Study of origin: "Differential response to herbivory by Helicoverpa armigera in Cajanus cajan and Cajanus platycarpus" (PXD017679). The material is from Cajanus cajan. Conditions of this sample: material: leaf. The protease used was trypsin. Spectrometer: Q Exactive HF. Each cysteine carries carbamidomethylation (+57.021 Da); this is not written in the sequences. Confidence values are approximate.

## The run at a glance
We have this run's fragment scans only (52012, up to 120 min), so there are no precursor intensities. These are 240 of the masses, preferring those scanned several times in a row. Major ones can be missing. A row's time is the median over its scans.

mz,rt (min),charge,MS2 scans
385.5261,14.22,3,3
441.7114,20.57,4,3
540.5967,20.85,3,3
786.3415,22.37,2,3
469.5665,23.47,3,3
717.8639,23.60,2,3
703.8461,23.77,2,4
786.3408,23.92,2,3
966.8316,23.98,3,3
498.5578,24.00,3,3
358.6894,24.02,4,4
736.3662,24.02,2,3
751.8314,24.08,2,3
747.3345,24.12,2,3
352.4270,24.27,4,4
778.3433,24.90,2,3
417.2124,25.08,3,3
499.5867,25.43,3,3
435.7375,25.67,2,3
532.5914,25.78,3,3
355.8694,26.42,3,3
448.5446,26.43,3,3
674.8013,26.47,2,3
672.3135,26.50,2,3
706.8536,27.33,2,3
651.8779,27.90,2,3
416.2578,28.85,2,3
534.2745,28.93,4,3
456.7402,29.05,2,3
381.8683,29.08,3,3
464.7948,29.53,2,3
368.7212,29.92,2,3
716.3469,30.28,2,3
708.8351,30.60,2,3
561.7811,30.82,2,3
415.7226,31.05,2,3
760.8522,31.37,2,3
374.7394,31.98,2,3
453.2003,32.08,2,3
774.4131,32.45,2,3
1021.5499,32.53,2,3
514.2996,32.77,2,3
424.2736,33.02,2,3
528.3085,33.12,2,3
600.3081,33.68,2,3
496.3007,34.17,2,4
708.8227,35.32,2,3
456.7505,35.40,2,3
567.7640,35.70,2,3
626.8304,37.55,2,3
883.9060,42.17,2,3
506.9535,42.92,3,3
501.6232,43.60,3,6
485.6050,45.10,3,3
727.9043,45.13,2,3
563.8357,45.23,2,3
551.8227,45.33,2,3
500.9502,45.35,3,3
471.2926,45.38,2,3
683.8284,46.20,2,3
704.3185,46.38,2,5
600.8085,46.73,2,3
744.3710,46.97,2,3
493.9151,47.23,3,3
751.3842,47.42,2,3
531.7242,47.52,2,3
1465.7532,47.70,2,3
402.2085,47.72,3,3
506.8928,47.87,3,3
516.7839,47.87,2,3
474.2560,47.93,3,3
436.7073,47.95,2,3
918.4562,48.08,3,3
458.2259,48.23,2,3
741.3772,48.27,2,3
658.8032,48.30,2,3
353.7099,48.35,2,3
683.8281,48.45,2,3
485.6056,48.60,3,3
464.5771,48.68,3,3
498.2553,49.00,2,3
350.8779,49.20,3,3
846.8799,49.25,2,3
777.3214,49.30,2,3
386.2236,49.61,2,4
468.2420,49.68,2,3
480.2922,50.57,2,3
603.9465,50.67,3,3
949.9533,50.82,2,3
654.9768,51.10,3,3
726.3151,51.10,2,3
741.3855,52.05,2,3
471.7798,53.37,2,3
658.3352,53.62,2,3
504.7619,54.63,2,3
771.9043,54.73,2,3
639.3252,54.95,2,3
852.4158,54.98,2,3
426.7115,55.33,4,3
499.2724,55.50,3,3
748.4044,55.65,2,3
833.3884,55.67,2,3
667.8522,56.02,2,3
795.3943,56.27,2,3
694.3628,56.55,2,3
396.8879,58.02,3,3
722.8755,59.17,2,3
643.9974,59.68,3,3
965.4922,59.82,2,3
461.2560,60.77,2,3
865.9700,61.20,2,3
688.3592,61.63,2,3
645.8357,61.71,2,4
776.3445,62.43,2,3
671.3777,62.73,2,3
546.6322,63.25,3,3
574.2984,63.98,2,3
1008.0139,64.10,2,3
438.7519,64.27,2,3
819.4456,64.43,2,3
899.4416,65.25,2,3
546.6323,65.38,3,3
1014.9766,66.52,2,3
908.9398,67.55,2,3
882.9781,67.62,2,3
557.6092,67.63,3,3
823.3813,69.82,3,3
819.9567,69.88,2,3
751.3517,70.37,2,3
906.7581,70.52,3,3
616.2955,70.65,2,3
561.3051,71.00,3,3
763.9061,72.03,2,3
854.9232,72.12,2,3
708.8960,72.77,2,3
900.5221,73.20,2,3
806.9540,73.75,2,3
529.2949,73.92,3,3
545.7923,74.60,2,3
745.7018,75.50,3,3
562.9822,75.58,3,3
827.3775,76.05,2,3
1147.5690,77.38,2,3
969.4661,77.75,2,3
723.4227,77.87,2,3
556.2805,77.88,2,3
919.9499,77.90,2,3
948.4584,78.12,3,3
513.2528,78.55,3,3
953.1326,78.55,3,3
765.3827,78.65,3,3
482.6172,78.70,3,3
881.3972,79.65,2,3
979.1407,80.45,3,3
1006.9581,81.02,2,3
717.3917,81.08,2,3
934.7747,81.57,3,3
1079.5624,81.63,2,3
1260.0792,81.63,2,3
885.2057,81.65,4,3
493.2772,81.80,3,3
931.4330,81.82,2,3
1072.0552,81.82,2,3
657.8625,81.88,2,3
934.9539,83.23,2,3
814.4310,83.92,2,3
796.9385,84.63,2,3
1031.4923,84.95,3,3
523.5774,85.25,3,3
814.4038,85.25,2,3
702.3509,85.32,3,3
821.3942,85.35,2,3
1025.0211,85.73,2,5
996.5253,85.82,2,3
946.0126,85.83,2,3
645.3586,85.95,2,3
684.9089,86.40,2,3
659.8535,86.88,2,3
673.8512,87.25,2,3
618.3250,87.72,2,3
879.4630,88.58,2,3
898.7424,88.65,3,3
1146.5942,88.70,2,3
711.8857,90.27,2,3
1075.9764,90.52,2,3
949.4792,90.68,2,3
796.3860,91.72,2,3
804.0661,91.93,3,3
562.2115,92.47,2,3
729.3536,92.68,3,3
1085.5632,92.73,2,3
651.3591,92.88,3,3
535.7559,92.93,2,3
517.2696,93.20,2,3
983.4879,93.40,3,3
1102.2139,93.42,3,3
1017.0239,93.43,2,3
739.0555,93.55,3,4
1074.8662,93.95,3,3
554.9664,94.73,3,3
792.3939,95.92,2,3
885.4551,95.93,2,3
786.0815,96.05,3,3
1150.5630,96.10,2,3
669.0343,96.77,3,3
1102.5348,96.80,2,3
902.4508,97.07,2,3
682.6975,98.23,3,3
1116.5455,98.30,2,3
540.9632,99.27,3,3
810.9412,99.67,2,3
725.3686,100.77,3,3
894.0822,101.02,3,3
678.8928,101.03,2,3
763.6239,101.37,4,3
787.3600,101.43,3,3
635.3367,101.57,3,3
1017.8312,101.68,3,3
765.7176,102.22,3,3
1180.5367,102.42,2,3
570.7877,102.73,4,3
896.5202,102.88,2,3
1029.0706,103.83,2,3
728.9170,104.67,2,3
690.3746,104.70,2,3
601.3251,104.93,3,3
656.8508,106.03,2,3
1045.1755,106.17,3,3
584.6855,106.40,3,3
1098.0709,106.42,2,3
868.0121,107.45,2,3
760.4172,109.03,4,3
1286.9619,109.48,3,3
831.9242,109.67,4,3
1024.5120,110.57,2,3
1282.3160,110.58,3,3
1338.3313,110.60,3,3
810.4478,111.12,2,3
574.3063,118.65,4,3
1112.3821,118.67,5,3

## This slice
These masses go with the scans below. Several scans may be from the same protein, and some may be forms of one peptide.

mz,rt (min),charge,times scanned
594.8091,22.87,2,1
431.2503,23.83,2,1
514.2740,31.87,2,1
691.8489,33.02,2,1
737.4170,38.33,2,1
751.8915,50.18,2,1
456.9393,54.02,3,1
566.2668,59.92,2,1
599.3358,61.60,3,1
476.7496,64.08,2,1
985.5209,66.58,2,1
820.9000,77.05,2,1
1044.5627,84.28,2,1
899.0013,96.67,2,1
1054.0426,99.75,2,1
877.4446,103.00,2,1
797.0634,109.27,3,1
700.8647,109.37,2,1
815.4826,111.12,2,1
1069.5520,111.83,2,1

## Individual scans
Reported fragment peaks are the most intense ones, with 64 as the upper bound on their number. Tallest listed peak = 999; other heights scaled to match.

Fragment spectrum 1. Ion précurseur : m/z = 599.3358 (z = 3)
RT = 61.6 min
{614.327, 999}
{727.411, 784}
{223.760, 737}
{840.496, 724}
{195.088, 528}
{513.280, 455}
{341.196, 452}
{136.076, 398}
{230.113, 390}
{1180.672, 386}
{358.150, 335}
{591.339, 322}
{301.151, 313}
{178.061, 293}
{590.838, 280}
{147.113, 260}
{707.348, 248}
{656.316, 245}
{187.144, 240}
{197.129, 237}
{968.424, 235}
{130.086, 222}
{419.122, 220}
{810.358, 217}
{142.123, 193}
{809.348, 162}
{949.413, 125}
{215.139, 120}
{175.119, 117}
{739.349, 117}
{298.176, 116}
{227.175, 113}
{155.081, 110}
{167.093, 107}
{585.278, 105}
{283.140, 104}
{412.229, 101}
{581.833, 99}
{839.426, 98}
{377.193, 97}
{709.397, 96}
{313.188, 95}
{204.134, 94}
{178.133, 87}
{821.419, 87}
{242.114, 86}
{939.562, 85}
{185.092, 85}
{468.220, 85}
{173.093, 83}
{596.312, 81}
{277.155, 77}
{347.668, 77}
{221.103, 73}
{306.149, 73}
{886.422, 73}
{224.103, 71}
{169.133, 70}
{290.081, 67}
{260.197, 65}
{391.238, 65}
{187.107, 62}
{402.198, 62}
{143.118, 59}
ID: LTTQATPGSVLLTTAHGK, probability 99%
Annotated peaks: 614.33 y_6, 727.41 y_7, 840.50 y_8, 513.28 y_5, 341.20 y_3, 230.11 internal TQ, 1180.67 y_12, 591.34 y_12²⁺ isotope, 301.15 internal TQA, 590.84 y_12²⁺, 147.11 y_1, 187.14 a_2, 197.13 b_2-H2O, 130.09 y_1-NH3, 215.14 b_2, 298.18 b_3-H2O, 227.18 internal LL, 155.08 internal PG, 283.14 internal TQA-H2O, 412.23 y_4, 581.83 y_12-H2O²⁺, 839.43 b_9-H2O, 709.40 y_7-H2O, 204.13 y_2, 242.11 internal PGS, 939.56 y_9, 173.09 internal AT, 596.31 y_6-H2O, 224.10 internal PGS-H2O, 187.11 y_2-NH3, 402.20 internal TTQA
Another precursor seems to contribute: GHYLNATAGTCEEMIK, charge 3, m/z 598.94; its peaks: 195.09 b_2, 260.20 y_2, 358.15 b_3, 391.24 y_3, 585.28 b_5, 656.32 b_6

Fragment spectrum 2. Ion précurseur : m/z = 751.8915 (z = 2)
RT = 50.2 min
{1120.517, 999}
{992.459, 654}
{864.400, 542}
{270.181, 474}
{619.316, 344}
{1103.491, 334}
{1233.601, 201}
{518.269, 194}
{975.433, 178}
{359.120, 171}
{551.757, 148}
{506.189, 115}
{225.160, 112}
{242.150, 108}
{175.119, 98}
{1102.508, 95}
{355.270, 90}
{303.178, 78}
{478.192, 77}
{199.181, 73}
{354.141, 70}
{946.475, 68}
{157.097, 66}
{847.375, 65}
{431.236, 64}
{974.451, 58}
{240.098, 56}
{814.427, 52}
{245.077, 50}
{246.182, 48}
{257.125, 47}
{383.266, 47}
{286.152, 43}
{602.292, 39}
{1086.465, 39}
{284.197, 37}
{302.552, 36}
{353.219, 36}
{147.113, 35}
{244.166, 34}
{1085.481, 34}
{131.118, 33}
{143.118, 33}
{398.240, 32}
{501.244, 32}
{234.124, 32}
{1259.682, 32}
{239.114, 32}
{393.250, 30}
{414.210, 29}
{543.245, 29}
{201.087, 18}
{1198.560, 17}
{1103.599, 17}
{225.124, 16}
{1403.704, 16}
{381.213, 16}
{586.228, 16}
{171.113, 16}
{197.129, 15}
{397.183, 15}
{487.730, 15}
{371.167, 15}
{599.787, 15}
ID: VGLIQQNMTSQQR, probability 99%
Annotated peaks: 1120.52 y_9, 992.46 y_8, 864.40 y_7, 270.18 b_3, 619.32 y_5, 1103.49 y_9-NH3, 1233.60 y_10, 518.27 y_4, 975.43 y_8-NH3, 551.76 y_9-H2O²⁺, 242.15 internal IQ, 175.12 y_1, 1102.51 y_9-H2O, 355.27 a_4, 303.18 y_2, 157.10 b_2, 847.38 y_7-NH3, 431.24 y_3, 974.45 y_8-H2O, 257.13 internal QQ, 383.27 b_4, 286.15 y_2-NH3, 602.29 y_5-NH3, 284.20 internal GLI, 143.12 internal GL-CO, 501.24 y_4-NH3, 414.21 y_3-NH3, 1403.70 y_12, 171.11 internal GL, 487.73 y_8-H2O²⁺, 371.17 internal QQN

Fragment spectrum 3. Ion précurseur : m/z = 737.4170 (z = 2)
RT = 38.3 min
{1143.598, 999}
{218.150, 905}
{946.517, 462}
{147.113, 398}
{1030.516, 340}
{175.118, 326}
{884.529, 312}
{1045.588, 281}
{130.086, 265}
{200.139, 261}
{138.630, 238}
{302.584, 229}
ID: KGDKVGSSEAALLAK, probability 90%
Annotated peaks: 1143.60 b_12, 218.15 y_2, 946.52 y_10, 147.11 y_1, 1030.52 b_11, 1045.59 y_11, 130.09 y_1-NH3, 200.14 y_2-H2O

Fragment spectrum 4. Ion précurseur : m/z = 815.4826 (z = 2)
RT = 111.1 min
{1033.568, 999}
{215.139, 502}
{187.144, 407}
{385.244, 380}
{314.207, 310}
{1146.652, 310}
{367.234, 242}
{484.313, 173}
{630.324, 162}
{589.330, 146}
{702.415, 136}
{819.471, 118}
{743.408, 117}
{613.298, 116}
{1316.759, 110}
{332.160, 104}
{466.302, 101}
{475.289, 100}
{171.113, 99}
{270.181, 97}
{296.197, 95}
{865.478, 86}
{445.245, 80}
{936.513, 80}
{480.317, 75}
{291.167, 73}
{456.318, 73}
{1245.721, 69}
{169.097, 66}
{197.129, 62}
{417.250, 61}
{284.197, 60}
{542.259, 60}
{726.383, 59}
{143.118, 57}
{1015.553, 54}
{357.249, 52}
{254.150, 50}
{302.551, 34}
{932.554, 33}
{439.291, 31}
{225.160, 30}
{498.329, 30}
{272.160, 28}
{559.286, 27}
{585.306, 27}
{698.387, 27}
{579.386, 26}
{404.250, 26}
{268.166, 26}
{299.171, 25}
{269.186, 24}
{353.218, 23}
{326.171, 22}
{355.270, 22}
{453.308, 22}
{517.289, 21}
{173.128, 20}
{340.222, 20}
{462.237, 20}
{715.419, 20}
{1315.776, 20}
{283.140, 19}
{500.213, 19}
ID: TLVAVLPAYLNALSGK, probability 99%
Annotated peaks: 1033.57 y_10, 215.14 b_2, 187.14 a_2, 385.24 b_4, 314.21 b_3, 1146.65 y_11, 367.23 b_4-H2O, 484.31 b_5, 630.32 internal PAYLNA, 589.33 y_6, 702.42 y_7, 1316.76 y_13, 332.16 internal PAY, 466.30 b_5-H2O, 475.29 y_5, 171.11 internal VA, 270.18 internal VAV, 296.20 b_3-H2O, 865.48 y_8, 445.25 internal LPAY, 936.51 y_9, 291.17 y_3, 456.32 a_5, 1245.72 y_12, 169.10 internal PA, 197.13 b_2-H2O, 284.20 internal LVA, 143.12 internal VA-CO, 1015.55 y_10-H2O, 357.25 a_4, 254.15 internal ALS-H2O, 272.16 internal ALS, 559.29 internal PAYLN, 579.39 b_6-H2O, 404.25 y_4, 299.17 internal LNA, 517.29 y_10²⁺, 462.24 internal AYLN

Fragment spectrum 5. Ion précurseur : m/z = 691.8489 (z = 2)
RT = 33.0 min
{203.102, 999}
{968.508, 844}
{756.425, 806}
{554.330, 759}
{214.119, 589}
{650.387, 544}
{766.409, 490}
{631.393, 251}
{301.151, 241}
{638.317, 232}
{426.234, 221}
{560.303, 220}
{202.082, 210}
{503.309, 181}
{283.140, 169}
ID: VNSNPDPVGTAKPS, probability 90%
Annotated peaks: 203.10 y_2, 968.51 y_10, 756.43 y_8, 554.33 internal PVGTAK, 214.12 b_2, 301.15 b_3, 426.23 internal PVGTA, 560.30 y_6, 202.08 internal NS, 283.14 b_3-H2O

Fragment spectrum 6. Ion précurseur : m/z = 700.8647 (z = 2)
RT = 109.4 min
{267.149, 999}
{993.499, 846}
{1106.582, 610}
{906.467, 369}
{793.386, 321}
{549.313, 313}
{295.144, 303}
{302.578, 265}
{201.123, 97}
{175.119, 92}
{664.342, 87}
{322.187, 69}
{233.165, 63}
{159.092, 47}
ID: FFLSLEDNIFR, probability 99%
Annotated peaks: 267.15 a_2, 993.50 y_8, 1106.58 y_9, 906.47 y_7, 793.39 y_6, 549.31 y_4, 295.14 b_2, 201.12 internal LS, 175.12 y_1, 664.34 y_5, 322.19 y_2

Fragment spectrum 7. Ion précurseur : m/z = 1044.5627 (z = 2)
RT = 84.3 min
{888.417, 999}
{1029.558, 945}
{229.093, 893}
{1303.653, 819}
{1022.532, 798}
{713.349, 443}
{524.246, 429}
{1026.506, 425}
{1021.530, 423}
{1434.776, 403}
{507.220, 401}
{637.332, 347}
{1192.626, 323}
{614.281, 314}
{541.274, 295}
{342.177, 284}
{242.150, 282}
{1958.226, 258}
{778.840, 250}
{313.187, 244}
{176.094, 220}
ID: NGGLQALIQYPDTQTAVVAK with an M+1 precursor, probability 90%
Annotated peaks: 1029.56 y_10, 229.09 b_3, 1303.65 y_12-NH3, 524.25 b_6-NH3, 637.33 b_7-NH3, 1192.63 y_11, 614.28 internal PDTQTA, 541.27 b_6, 342.18 b_4, 242.15 internal LQ, 313.19 internal LQA

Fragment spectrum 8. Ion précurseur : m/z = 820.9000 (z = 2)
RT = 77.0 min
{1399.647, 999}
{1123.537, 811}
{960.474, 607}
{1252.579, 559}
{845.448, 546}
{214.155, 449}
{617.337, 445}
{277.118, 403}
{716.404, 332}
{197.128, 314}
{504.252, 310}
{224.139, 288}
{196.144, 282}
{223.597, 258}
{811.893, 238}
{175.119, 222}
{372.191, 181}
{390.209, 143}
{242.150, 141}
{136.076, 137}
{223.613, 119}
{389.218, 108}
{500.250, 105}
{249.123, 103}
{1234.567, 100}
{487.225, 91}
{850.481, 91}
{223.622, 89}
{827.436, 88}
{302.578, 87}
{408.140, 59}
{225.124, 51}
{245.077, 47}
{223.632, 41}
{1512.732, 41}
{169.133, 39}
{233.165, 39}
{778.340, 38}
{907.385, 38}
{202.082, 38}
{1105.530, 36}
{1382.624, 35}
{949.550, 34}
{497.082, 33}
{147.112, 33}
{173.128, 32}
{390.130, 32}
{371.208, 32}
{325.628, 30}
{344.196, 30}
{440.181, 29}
ID: QLFEYDEVLNSQR, probability 99%
Annotated peaks: 1399.65 y_11, 1123.54 y_9, 960.47 y_8, 1252.58 y_10, 845.45 y_7, 214.16 a_2, 617.34 y_5, 277.12 internal FE, 716.40 y_6, 504.25 y_4, 224.14 b_2-H2O, 811.89 parent-H2O²⁺, 175.12 y_1, 372.19 b_3-NH3, 390.21 y_3, 242.15 b_2, 136.08 Imm-Y, 389.22 b_3, 500.25 b_4-H2O, 249.12 internal FE-CO, 1234.57 b_10-NH3, 487.23 y_4-NH3, 827.44 y_7-H2O, 408.14 internal EYD, 225.12 b_2-NH3, 245.08 internal DE, 1512.73 y_12, 778.34 b_6-H2O, 907.39 b_7-H2O, 202.08 internal NS, 1105.53 y_9-H2O, 1382.62 y_11-NH3, 390.13 internal EYD-H2O, 371.21 b_3-H2O, 440.18 internal FEY

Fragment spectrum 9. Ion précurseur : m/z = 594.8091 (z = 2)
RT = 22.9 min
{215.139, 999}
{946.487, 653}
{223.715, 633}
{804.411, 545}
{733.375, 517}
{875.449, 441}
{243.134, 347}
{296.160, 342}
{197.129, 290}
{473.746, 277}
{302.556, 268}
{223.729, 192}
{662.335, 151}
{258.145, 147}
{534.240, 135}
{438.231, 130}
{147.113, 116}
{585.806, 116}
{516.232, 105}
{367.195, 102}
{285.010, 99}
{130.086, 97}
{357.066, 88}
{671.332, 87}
ID: ELAAAAKEEEK, probability 99%
Annotated peaks: 215.14 a_2, 946.49 y_9, 804.41 y_7, 733.38 y_6, 875.45 y_8, 243.13 b_2, 296.16 b_3-H2O, 473.75 y_9²⁺, 662.34 y_5, 258.15 y_2-H2O, 534.24 y_4, 438.23 y_8²⁺, 147.11 y_1, 585.81 parent-H2O²⁺, 516.23 y_4-H2O, 367.20 y_6²⁺, 130.09 y_1-NH3

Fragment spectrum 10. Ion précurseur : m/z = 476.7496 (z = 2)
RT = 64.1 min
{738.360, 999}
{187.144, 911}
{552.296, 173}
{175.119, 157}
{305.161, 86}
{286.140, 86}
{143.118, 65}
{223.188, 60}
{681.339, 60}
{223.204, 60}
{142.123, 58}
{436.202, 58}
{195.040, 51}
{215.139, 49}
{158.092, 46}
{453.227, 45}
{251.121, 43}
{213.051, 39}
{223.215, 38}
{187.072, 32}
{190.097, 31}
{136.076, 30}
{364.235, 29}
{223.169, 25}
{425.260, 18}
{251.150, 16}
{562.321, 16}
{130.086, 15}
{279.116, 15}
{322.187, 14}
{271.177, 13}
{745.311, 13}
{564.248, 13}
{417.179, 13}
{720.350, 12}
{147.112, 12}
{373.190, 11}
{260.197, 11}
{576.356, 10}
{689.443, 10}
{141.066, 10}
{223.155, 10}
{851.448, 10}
ID: TIGEVMFR, probability 99%
Annotated peaks: 738.36 y_6, 187.14 a_2, 552.30 y_4, 175.12 y_1, 305.16 y_2-NH3, 286.14 internal GEV, 681.34 y_5, 436.20 y_3-NH3, 215.14 b_2, 158.09 y_1-NH3, 453.23 y_3, 251.12 internal MF-CO, 187.07 internal GE, 279.12 internal MF, 322.19 y_2, 417.18 internal GEVM, 720.35 y_6-H2O, 851.45 y_7

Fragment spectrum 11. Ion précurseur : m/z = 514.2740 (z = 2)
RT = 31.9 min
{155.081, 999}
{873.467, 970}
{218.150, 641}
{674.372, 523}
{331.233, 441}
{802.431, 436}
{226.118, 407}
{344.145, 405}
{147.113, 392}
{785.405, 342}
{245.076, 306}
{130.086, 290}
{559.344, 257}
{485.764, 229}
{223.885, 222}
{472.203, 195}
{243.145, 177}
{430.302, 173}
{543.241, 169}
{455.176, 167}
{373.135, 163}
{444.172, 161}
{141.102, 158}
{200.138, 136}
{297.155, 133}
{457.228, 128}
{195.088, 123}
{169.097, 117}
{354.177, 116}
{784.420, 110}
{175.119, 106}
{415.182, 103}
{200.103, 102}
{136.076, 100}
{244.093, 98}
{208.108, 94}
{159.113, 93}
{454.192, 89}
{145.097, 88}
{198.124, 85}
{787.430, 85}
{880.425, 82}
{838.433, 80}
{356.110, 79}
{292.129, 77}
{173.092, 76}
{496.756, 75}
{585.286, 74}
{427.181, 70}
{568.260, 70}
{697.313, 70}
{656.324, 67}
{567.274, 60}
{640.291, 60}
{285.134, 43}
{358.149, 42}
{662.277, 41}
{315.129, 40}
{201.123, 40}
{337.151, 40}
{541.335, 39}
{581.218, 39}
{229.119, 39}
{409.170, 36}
ID: GPAQDEVIAK, probability 99%
Annotated peaks: 155.08 b_2, 873.47 y_8, 218.15 y_2, 674.37 y_6, 331.23 y_3, 802.43 y_7, 226.12 b_3, 344.15 internal DEV, 147.11 y_1, 785.41 y_7-NH3, 245.08 internal DE, 130.09 y_1-NH3, 559.34 y_5, 485.76 y_9²⁺, 472.20 internal QDEV, 430.30 y_4, 373.14 internal QDE, 444.17 internal AQDE, 141.10 internal PA-CO, 200.14 y_2-H2O, 297.16 internal PAQ, 457.23 internal DEVI, 169.10 internal PA, 354.18 b_4, 784.42 y_7-H2O, 200.10 internal AQ, 244.09 internal QD, 208.11 b_3-H2O, 198.12 a_3, 697.31 b_7, 640.29 internal PAQDEV, 315.13 internal AQD, 201.12 y_2-NH3, 337.15 b_4-NH3, 541.34 y_5-H2O, 581.22 b_6-NH3, 229.12 internal EV

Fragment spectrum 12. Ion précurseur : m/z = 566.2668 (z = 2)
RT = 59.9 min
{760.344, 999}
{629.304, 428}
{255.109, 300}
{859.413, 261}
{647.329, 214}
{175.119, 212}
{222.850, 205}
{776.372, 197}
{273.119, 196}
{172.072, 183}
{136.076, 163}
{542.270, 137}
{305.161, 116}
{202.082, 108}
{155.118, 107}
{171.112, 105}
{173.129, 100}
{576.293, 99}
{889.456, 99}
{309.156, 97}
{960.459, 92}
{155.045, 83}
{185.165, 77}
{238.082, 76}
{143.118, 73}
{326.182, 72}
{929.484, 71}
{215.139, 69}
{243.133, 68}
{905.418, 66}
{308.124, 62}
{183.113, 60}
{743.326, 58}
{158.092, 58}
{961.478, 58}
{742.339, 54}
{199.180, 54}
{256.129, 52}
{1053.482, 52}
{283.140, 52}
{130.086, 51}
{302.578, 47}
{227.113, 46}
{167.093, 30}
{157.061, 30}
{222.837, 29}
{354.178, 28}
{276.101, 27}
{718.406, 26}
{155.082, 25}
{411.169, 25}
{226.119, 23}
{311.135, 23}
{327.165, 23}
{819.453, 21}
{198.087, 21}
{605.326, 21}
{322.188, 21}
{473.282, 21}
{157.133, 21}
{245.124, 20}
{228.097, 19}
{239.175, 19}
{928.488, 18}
ID: GNTVMSGYFR, probability 99%
Annotated peaks: 760.34 y_6, 629.30 y_5, 255.11 b_3-H2O, 859.41 y_7, 175.12 y_1, 273.12 b_3, 172.07 b_2, 136.08 Imm-Y, 542.27 y_4, 305.16 y_2-NH3, 960.46 y_8, 155.05 b_2-NH3, 308.12 internal SGY, 158.09 y_1-NH3, 742.34 y_6-H2O, 354.18 b_4-H2O, 276.10 internal MSG, 322.19 y_2, 245.12 a_3

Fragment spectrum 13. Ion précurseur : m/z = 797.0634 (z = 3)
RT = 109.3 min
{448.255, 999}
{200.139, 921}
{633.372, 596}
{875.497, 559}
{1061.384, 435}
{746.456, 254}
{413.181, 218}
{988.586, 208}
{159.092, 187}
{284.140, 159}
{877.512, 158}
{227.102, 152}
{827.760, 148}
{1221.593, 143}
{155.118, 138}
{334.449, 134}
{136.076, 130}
ID: NLPWECTEEELIELGKPFGK, probability 90%
Annotated peaks: 448.26 y_4, 200.14 a_2, 633.37 y_6, 875.50 y_8, 746.46 y_7, 413.18 internal PWE, 988.59 y_9, 159.09 Imm-W, 284.14 internal PW

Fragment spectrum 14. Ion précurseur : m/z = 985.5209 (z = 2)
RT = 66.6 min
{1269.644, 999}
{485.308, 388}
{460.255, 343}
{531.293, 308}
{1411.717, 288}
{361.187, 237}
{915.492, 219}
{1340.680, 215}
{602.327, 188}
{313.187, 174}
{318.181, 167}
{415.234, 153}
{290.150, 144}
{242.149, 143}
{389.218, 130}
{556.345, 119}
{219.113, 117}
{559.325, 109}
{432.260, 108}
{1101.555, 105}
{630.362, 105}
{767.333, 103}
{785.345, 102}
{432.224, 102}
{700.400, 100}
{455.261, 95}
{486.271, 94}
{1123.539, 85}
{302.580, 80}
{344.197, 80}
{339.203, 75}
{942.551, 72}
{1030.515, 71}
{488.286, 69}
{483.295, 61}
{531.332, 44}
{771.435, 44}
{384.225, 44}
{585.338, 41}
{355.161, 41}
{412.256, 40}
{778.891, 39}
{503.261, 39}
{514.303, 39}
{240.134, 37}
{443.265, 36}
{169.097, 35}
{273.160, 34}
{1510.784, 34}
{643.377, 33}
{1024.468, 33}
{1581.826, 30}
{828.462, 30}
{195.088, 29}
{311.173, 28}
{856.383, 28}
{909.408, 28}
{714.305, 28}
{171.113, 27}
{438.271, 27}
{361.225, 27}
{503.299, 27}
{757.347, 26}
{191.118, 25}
ID: FAVAAVVAPAADSGAGSAPAAAK, probability 35% or FAVAAVAVPAADSGAGSAPAAAK, probability 25%
Annotated peaks, assuming the first: 460.26 b_5, 1411.72 y_17, 318.18 b_3, 389.22 b_4, 219.11 b_2, 559.33 b_6, 432.26 a_5, 531.33 a_6, 1510.78 y_18, 1581.83 y_19, 361.23 a_4, 191.12 a_2

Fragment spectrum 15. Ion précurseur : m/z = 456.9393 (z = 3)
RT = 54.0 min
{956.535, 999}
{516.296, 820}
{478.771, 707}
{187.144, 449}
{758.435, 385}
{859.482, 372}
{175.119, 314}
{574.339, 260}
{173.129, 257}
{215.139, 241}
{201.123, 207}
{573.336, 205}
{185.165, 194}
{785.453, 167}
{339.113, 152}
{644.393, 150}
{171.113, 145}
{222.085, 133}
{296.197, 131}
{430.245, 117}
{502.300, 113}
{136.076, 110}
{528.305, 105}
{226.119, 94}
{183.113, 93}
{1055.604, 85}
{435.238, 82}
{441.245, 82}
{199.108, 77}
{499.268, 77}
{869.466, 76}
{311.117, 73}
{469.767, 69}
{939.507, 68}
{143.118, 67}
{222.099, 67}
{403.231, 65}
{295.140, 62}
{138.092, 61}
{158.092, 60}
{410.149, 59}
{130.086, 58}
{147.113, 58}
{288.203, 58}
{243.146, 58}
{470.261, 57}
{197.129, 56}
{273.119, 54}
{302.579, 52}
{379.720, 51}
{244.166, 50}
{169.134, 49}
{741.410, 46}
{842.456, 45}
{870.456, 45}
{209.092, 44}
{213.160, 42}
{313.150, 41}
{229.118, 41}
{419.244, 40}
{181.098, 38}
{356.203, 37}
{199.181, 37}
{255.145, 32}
ID: VTIVPTNKPMIR, probability 99%
Annotated peaks: 956.54 y_8, 516.30 y_4, 478.77 y_8²⁺, 187.14 internal TI-CO, 758.44 y_6, 859.48 y_7, 175.12 y_1, 173.13 a_2, 215.14 internal TI, 201.12 b_2, 185.17 internal IV-CO, 644.39 y_5, 171.11 internal PT-CO, 296.20 b_3-H2O, 430.25 y_7²⁺, 528.31 y_9²⁺, 183.11 b_2-H2O, 1055.60 y_9, 441.25 internal PTNK, 199.11 internal PT, 499.27 y_4-NH3, 469.77 y_8-H2O²⁺, 939.51 y_8-NH3, 295.14 internal PTN-H2O, 158.09 y_1-NH3, 288.20 y_2, 243.15 internal NK, 470.26 y_8-NH3²⁺, 197.13 internal VP, 379.72 y_6²⁺, 169.13 internal VP-CO, 741.41 y_6-NH3, 842.46 y_7-NH3, 213.16 internal IV, 313.15 internal PTN, 419.24 y_3, 181.10 internal PT-H2O

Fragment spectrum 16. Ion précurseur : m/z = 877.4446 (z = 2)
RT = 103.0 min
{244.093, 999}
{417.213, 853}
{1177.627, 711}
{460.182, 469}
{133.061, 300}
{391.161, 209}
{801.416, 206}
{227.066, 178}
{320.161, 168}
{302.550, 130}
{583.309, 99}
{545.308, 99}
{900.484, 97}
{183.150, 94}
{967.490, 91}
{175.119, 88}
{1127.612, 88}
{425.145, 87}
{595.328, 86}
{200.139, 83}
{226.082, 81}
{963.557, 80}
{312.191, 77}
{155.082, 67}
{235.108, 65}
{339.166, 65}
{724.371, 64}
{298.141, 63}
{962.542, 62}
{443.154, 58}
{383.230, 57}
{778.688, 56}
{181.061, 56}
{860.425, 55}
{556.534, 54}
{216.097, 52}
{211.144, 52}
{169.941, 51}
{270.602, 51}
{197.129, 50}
ID: DQFSVPITAAEFAVMK, probability 90%
Annotated peaks: 244.09 b_2, 1177.63 y_11, 460.18 b_4-H2O, 391.16 b_3, 227.07 b_2-NH3, 583.31 internal PITAAE, 183.15 internal PI-CO, 967.49 y_9, 595.33 y_5, 226.08 b_2-H2O, 312.19 internal PIT, 235.11 internal FS, 724.37 y_6, 383.23 internal PITA, 216.10 a_2, 211.14 internal PI, 197.13 internal VP

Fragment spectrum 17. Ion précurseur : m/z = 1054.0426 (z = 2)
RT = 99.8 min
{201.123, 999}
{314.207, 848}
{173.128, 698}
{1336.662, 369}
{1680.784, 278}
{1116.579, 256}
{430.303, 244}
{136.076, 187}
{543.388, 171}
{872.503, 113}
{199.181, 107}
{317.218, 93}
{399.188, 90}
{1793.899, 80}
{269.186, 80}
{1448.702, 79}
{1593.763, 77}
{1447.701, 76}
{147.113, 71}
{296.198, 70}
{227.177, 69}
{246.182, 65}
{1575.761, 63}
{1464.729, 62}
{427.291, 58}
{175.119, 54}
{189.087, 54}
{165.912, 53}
ID: TVLLSEQGYEDAEEILAVK, probability 99%
Annotated peaks: 201.12 b_2, 314.21 b_3, 173.13 a_2, 1336.66 y_12, 1680.78 y_15, 1116.58 y_10, 430.30 y_4, 136.08 Imm-Y, 543.39 y_5, 872.50 y_8, 199.18 internal LL-CO, 317.22 y_3, 1448.70 y_13-NH3 isotope, 1593.76 y_14, 1447.70 y_13-NH3, 147.11 y_1, 296.20 b_3-H2O, 227.18 internal LL, 246.18 y_2, 1575.76 y_14-H2O, 1464.73 y_13, 427.29 b_4

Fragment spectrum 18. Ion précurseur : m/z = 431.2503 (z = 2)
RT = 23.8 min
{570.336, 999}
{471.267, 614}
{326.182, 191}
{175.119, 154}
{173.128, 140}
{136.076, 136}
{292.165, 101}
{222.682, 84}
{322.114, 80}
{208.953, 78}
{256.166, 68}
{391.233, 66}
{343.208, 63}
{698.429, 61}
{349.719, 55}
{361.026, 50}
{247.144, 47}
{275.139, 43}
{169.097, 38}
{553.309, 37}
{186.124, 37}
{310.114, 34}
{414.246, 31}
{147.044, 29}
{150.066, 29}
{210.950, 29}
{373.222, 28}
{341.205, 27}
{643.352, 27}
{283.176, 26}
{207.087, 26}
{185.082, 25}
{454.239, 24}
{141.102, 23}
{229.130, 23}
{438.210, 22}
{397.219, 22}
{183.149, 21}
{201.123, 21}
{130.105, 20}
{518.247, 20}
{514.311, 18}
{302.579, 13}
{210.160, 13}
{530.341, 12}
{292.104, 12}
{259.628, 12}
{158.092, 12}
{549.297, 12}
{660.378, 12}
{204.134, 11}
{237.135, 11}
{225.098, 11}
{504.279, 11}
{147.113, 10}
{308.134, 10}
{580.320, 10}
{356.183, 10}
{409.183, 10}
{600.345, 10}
ID: YKVGAPAR, probability 99%
Annotated peaks: 570.34 y_6, 471.27 y_5, 326.18 y_3-NH3, 175.12 y_1, 136.08 Imm-Y, 292.17 b_2, 391.23 b_3, 343.21 y_3, 698.43 y_7, 349.72 y_7²⁺, 275.14 b_2-NH3, 169.10 internal AP, 553.31 y_6-NH3, 414.25 y_4, 373.22 b_3-H2O, 341.21 y_7-NH3²⁺, 454.24 y_5-NH3, 141.10 internal AP-CO, 229.13 y_2-NH3, 397.22 y_4-NH3, 158.09 y_1-NH3

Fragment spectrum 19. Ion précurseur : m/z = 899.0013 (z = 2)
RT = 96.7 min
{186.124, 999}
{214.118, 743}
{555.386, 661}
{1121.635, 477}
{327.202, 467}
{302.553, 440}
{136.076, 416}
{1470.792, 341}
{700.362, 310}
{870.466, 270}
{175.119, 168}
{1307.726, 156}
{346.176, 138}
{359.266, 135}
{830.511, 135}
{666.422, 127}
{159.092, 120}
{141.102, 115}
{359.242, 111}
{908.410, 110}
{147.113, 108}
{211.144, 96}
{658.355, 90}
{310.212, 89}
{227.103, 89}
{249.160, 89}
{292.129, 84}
ID: NVIYSVYQFQPVLVK, probability 99%
Annotated peaks: 186.12 a_2, 214.12 b_2, 555.39 y_5, 1121.64 y_9, 327.20 b_3, 136.08 Imm-Y, 1470.79 y_12, 1307.73 y_11, 359.27 y_3, 830.51 y_7, 666.42 y_6-NH3, 147.11 y_1, 658.36 b_6-H2O, 310.21 internal PVL, 292.13 internal YQ

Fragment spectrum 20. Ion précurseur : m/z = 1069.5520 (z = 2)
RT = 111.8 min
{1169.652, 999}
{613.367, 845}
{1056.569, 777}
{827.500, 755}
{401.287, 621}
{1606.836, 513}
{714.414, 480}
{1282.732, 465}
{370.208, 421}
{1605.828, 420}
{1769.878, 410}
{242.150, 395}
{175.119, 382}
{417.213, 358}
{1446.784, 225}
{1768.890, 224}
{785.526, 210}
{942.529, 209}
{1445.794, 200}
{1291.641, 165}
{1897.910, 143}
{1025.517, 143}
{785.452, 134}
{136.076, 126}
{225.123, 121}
ID: IQQYCYLLNDLTPDLLR, probability 99%
Annotated peaks: 1169.65 y_10, 613.37 y_5, 1056.57 y_9, 827.50 y_7, 401.29 y_3, 1606.84 y_13 isotope, 714.41 y_6, 1282.73 y_11, 370.21 b_3, 1605.83 y_13, 242.15 b_2, 175.12 y_1, 1768.89 y_14, 942.53 y_8, 1445.79 y_12, 136.08 Imm-Y, 225.12 b_2-NH3

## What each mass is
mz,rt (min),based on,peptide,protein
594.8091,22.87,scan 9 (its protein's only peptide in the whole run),ELAAAAKEEEK,peptidylprolyl isomerase (A0A151RQB8) (rests on one peptide)
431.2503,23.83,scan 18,YKVGAPAR,60S acidic ribosomal protein P0 (A0A151S1K9)
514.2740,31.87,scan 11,GPAQDEVIAK,Protein translocase subunit SecA (A0A151SSB4)
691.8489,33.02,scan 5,VNSNPDPVGTAKPS,Protein translocase subunit SecA (A0A151SSB4)
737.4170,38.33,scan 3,KGDKVGSSEAALLAK,60S acidic ribosomal protein P0 (A0A151S1K9)
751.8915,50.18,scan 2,VGLIQQNMTSQQR,Protein translocase subunit SecA (A0A151SSB4)
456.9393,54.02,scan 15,VTIVPTNKPMIR,Protein translocase subunit SecA (A0A151SSB4)
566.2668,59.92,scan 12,GNTVMSGYFR,Medium-chain-fatty-acid--CoA ligase (A0A151RW05)
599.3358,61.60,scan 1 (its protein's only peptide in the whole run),LTTQATPGSVLLTTAHGK,Delta(3)-Delta(2)-enoyl-CoA isomerase (A0A151T7F5) (rests on one peptide)
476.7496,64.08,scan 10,TIGEVMFR,Medium-chain-fatty-acid--CoA ligase (A0A151RW05)
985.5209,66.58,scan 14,FAVAAVVAPAADSGAGSAPAAAK (only a guess),"60S acidic ribosomal protein P0 (A0A151S1K9), if the peptide is right"
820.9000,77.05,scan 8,QLFEYDEVLNSQR,Protein translocase subunit SecA (A0A151SSB4)
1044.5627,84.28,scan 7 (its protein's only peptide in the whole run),NGGLQALIQYPDTQTAVVAK with an M+1 precursor,Polypyrimidine tract-binding protein isogeny 2 (A0A151SV04) (rests on one peptide)
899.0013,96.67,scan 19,NVIYSVYQFQPVLVK,Protein translocase subunit SecA (A0A151SSB4)
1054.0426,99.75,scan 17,TVLLSEQGYEDAEEILAVK,Protein translocase subunit SecA (A0A151SSB4)
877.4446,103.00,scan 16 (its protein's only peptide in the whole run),DQFSVPITAAEFAVMK,Uncharacterized protein (A0A151TXT4) (rests on one peptide)
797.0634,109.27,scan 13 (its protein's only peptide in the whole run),NLPWECTEEELIELGKPFGK,Polypyrimidine tract-binding protein isogeny 2 (A0A151SV04) (rests on one peptide)
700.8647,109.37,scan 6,FFLSLEDNIFR,Protein translocase subunit SecA (A0A151SSB4)
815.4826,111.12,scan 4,TLVAVLPAYLNALSGK,Protein translocase subunit SecA (A0A151SSB4)
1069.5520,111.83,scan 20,IQQYCYLLNDLTPDLLR,Protein translocase subunit SecA (A0A151SSB4)

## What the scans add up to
- Scans 2, 4, 5, 6, 8, 11, 15, 17, 19 and 20: 10 peptides of Protein translocase subunit SecA (KK1_003897, A0A151SSB4). These scans cover residues 171-186, 216-228, 669-687, 799-810, 998-1007, 1068-1078, 1125-1137, 1191-1207, 1308-1322 and 1343-1356 of its 1360 residues.
- Scans 3 and 18: 2 peptides of 60S acidic ribosomal protein P0 (KK1_029577, A0A151S1K9). These scans cover residues 108-115 and 166-180 of its 322 residues. Scan 14 may belong here too.
- Scans 7 and 13: 2 peptides of Polypyrimidine tract-binding protein isogeny 2 (KK1_014045, A0A151SV04). These scans cover residues 24-43 and 281-300 of its 432 residues.
- Scans 10 and 12: 2 peptides of Medium-chain-fatty-acid--CoA ligase (KK1_031689, A0A151RW05). These scans cover residues 427-444 of its 584 residues.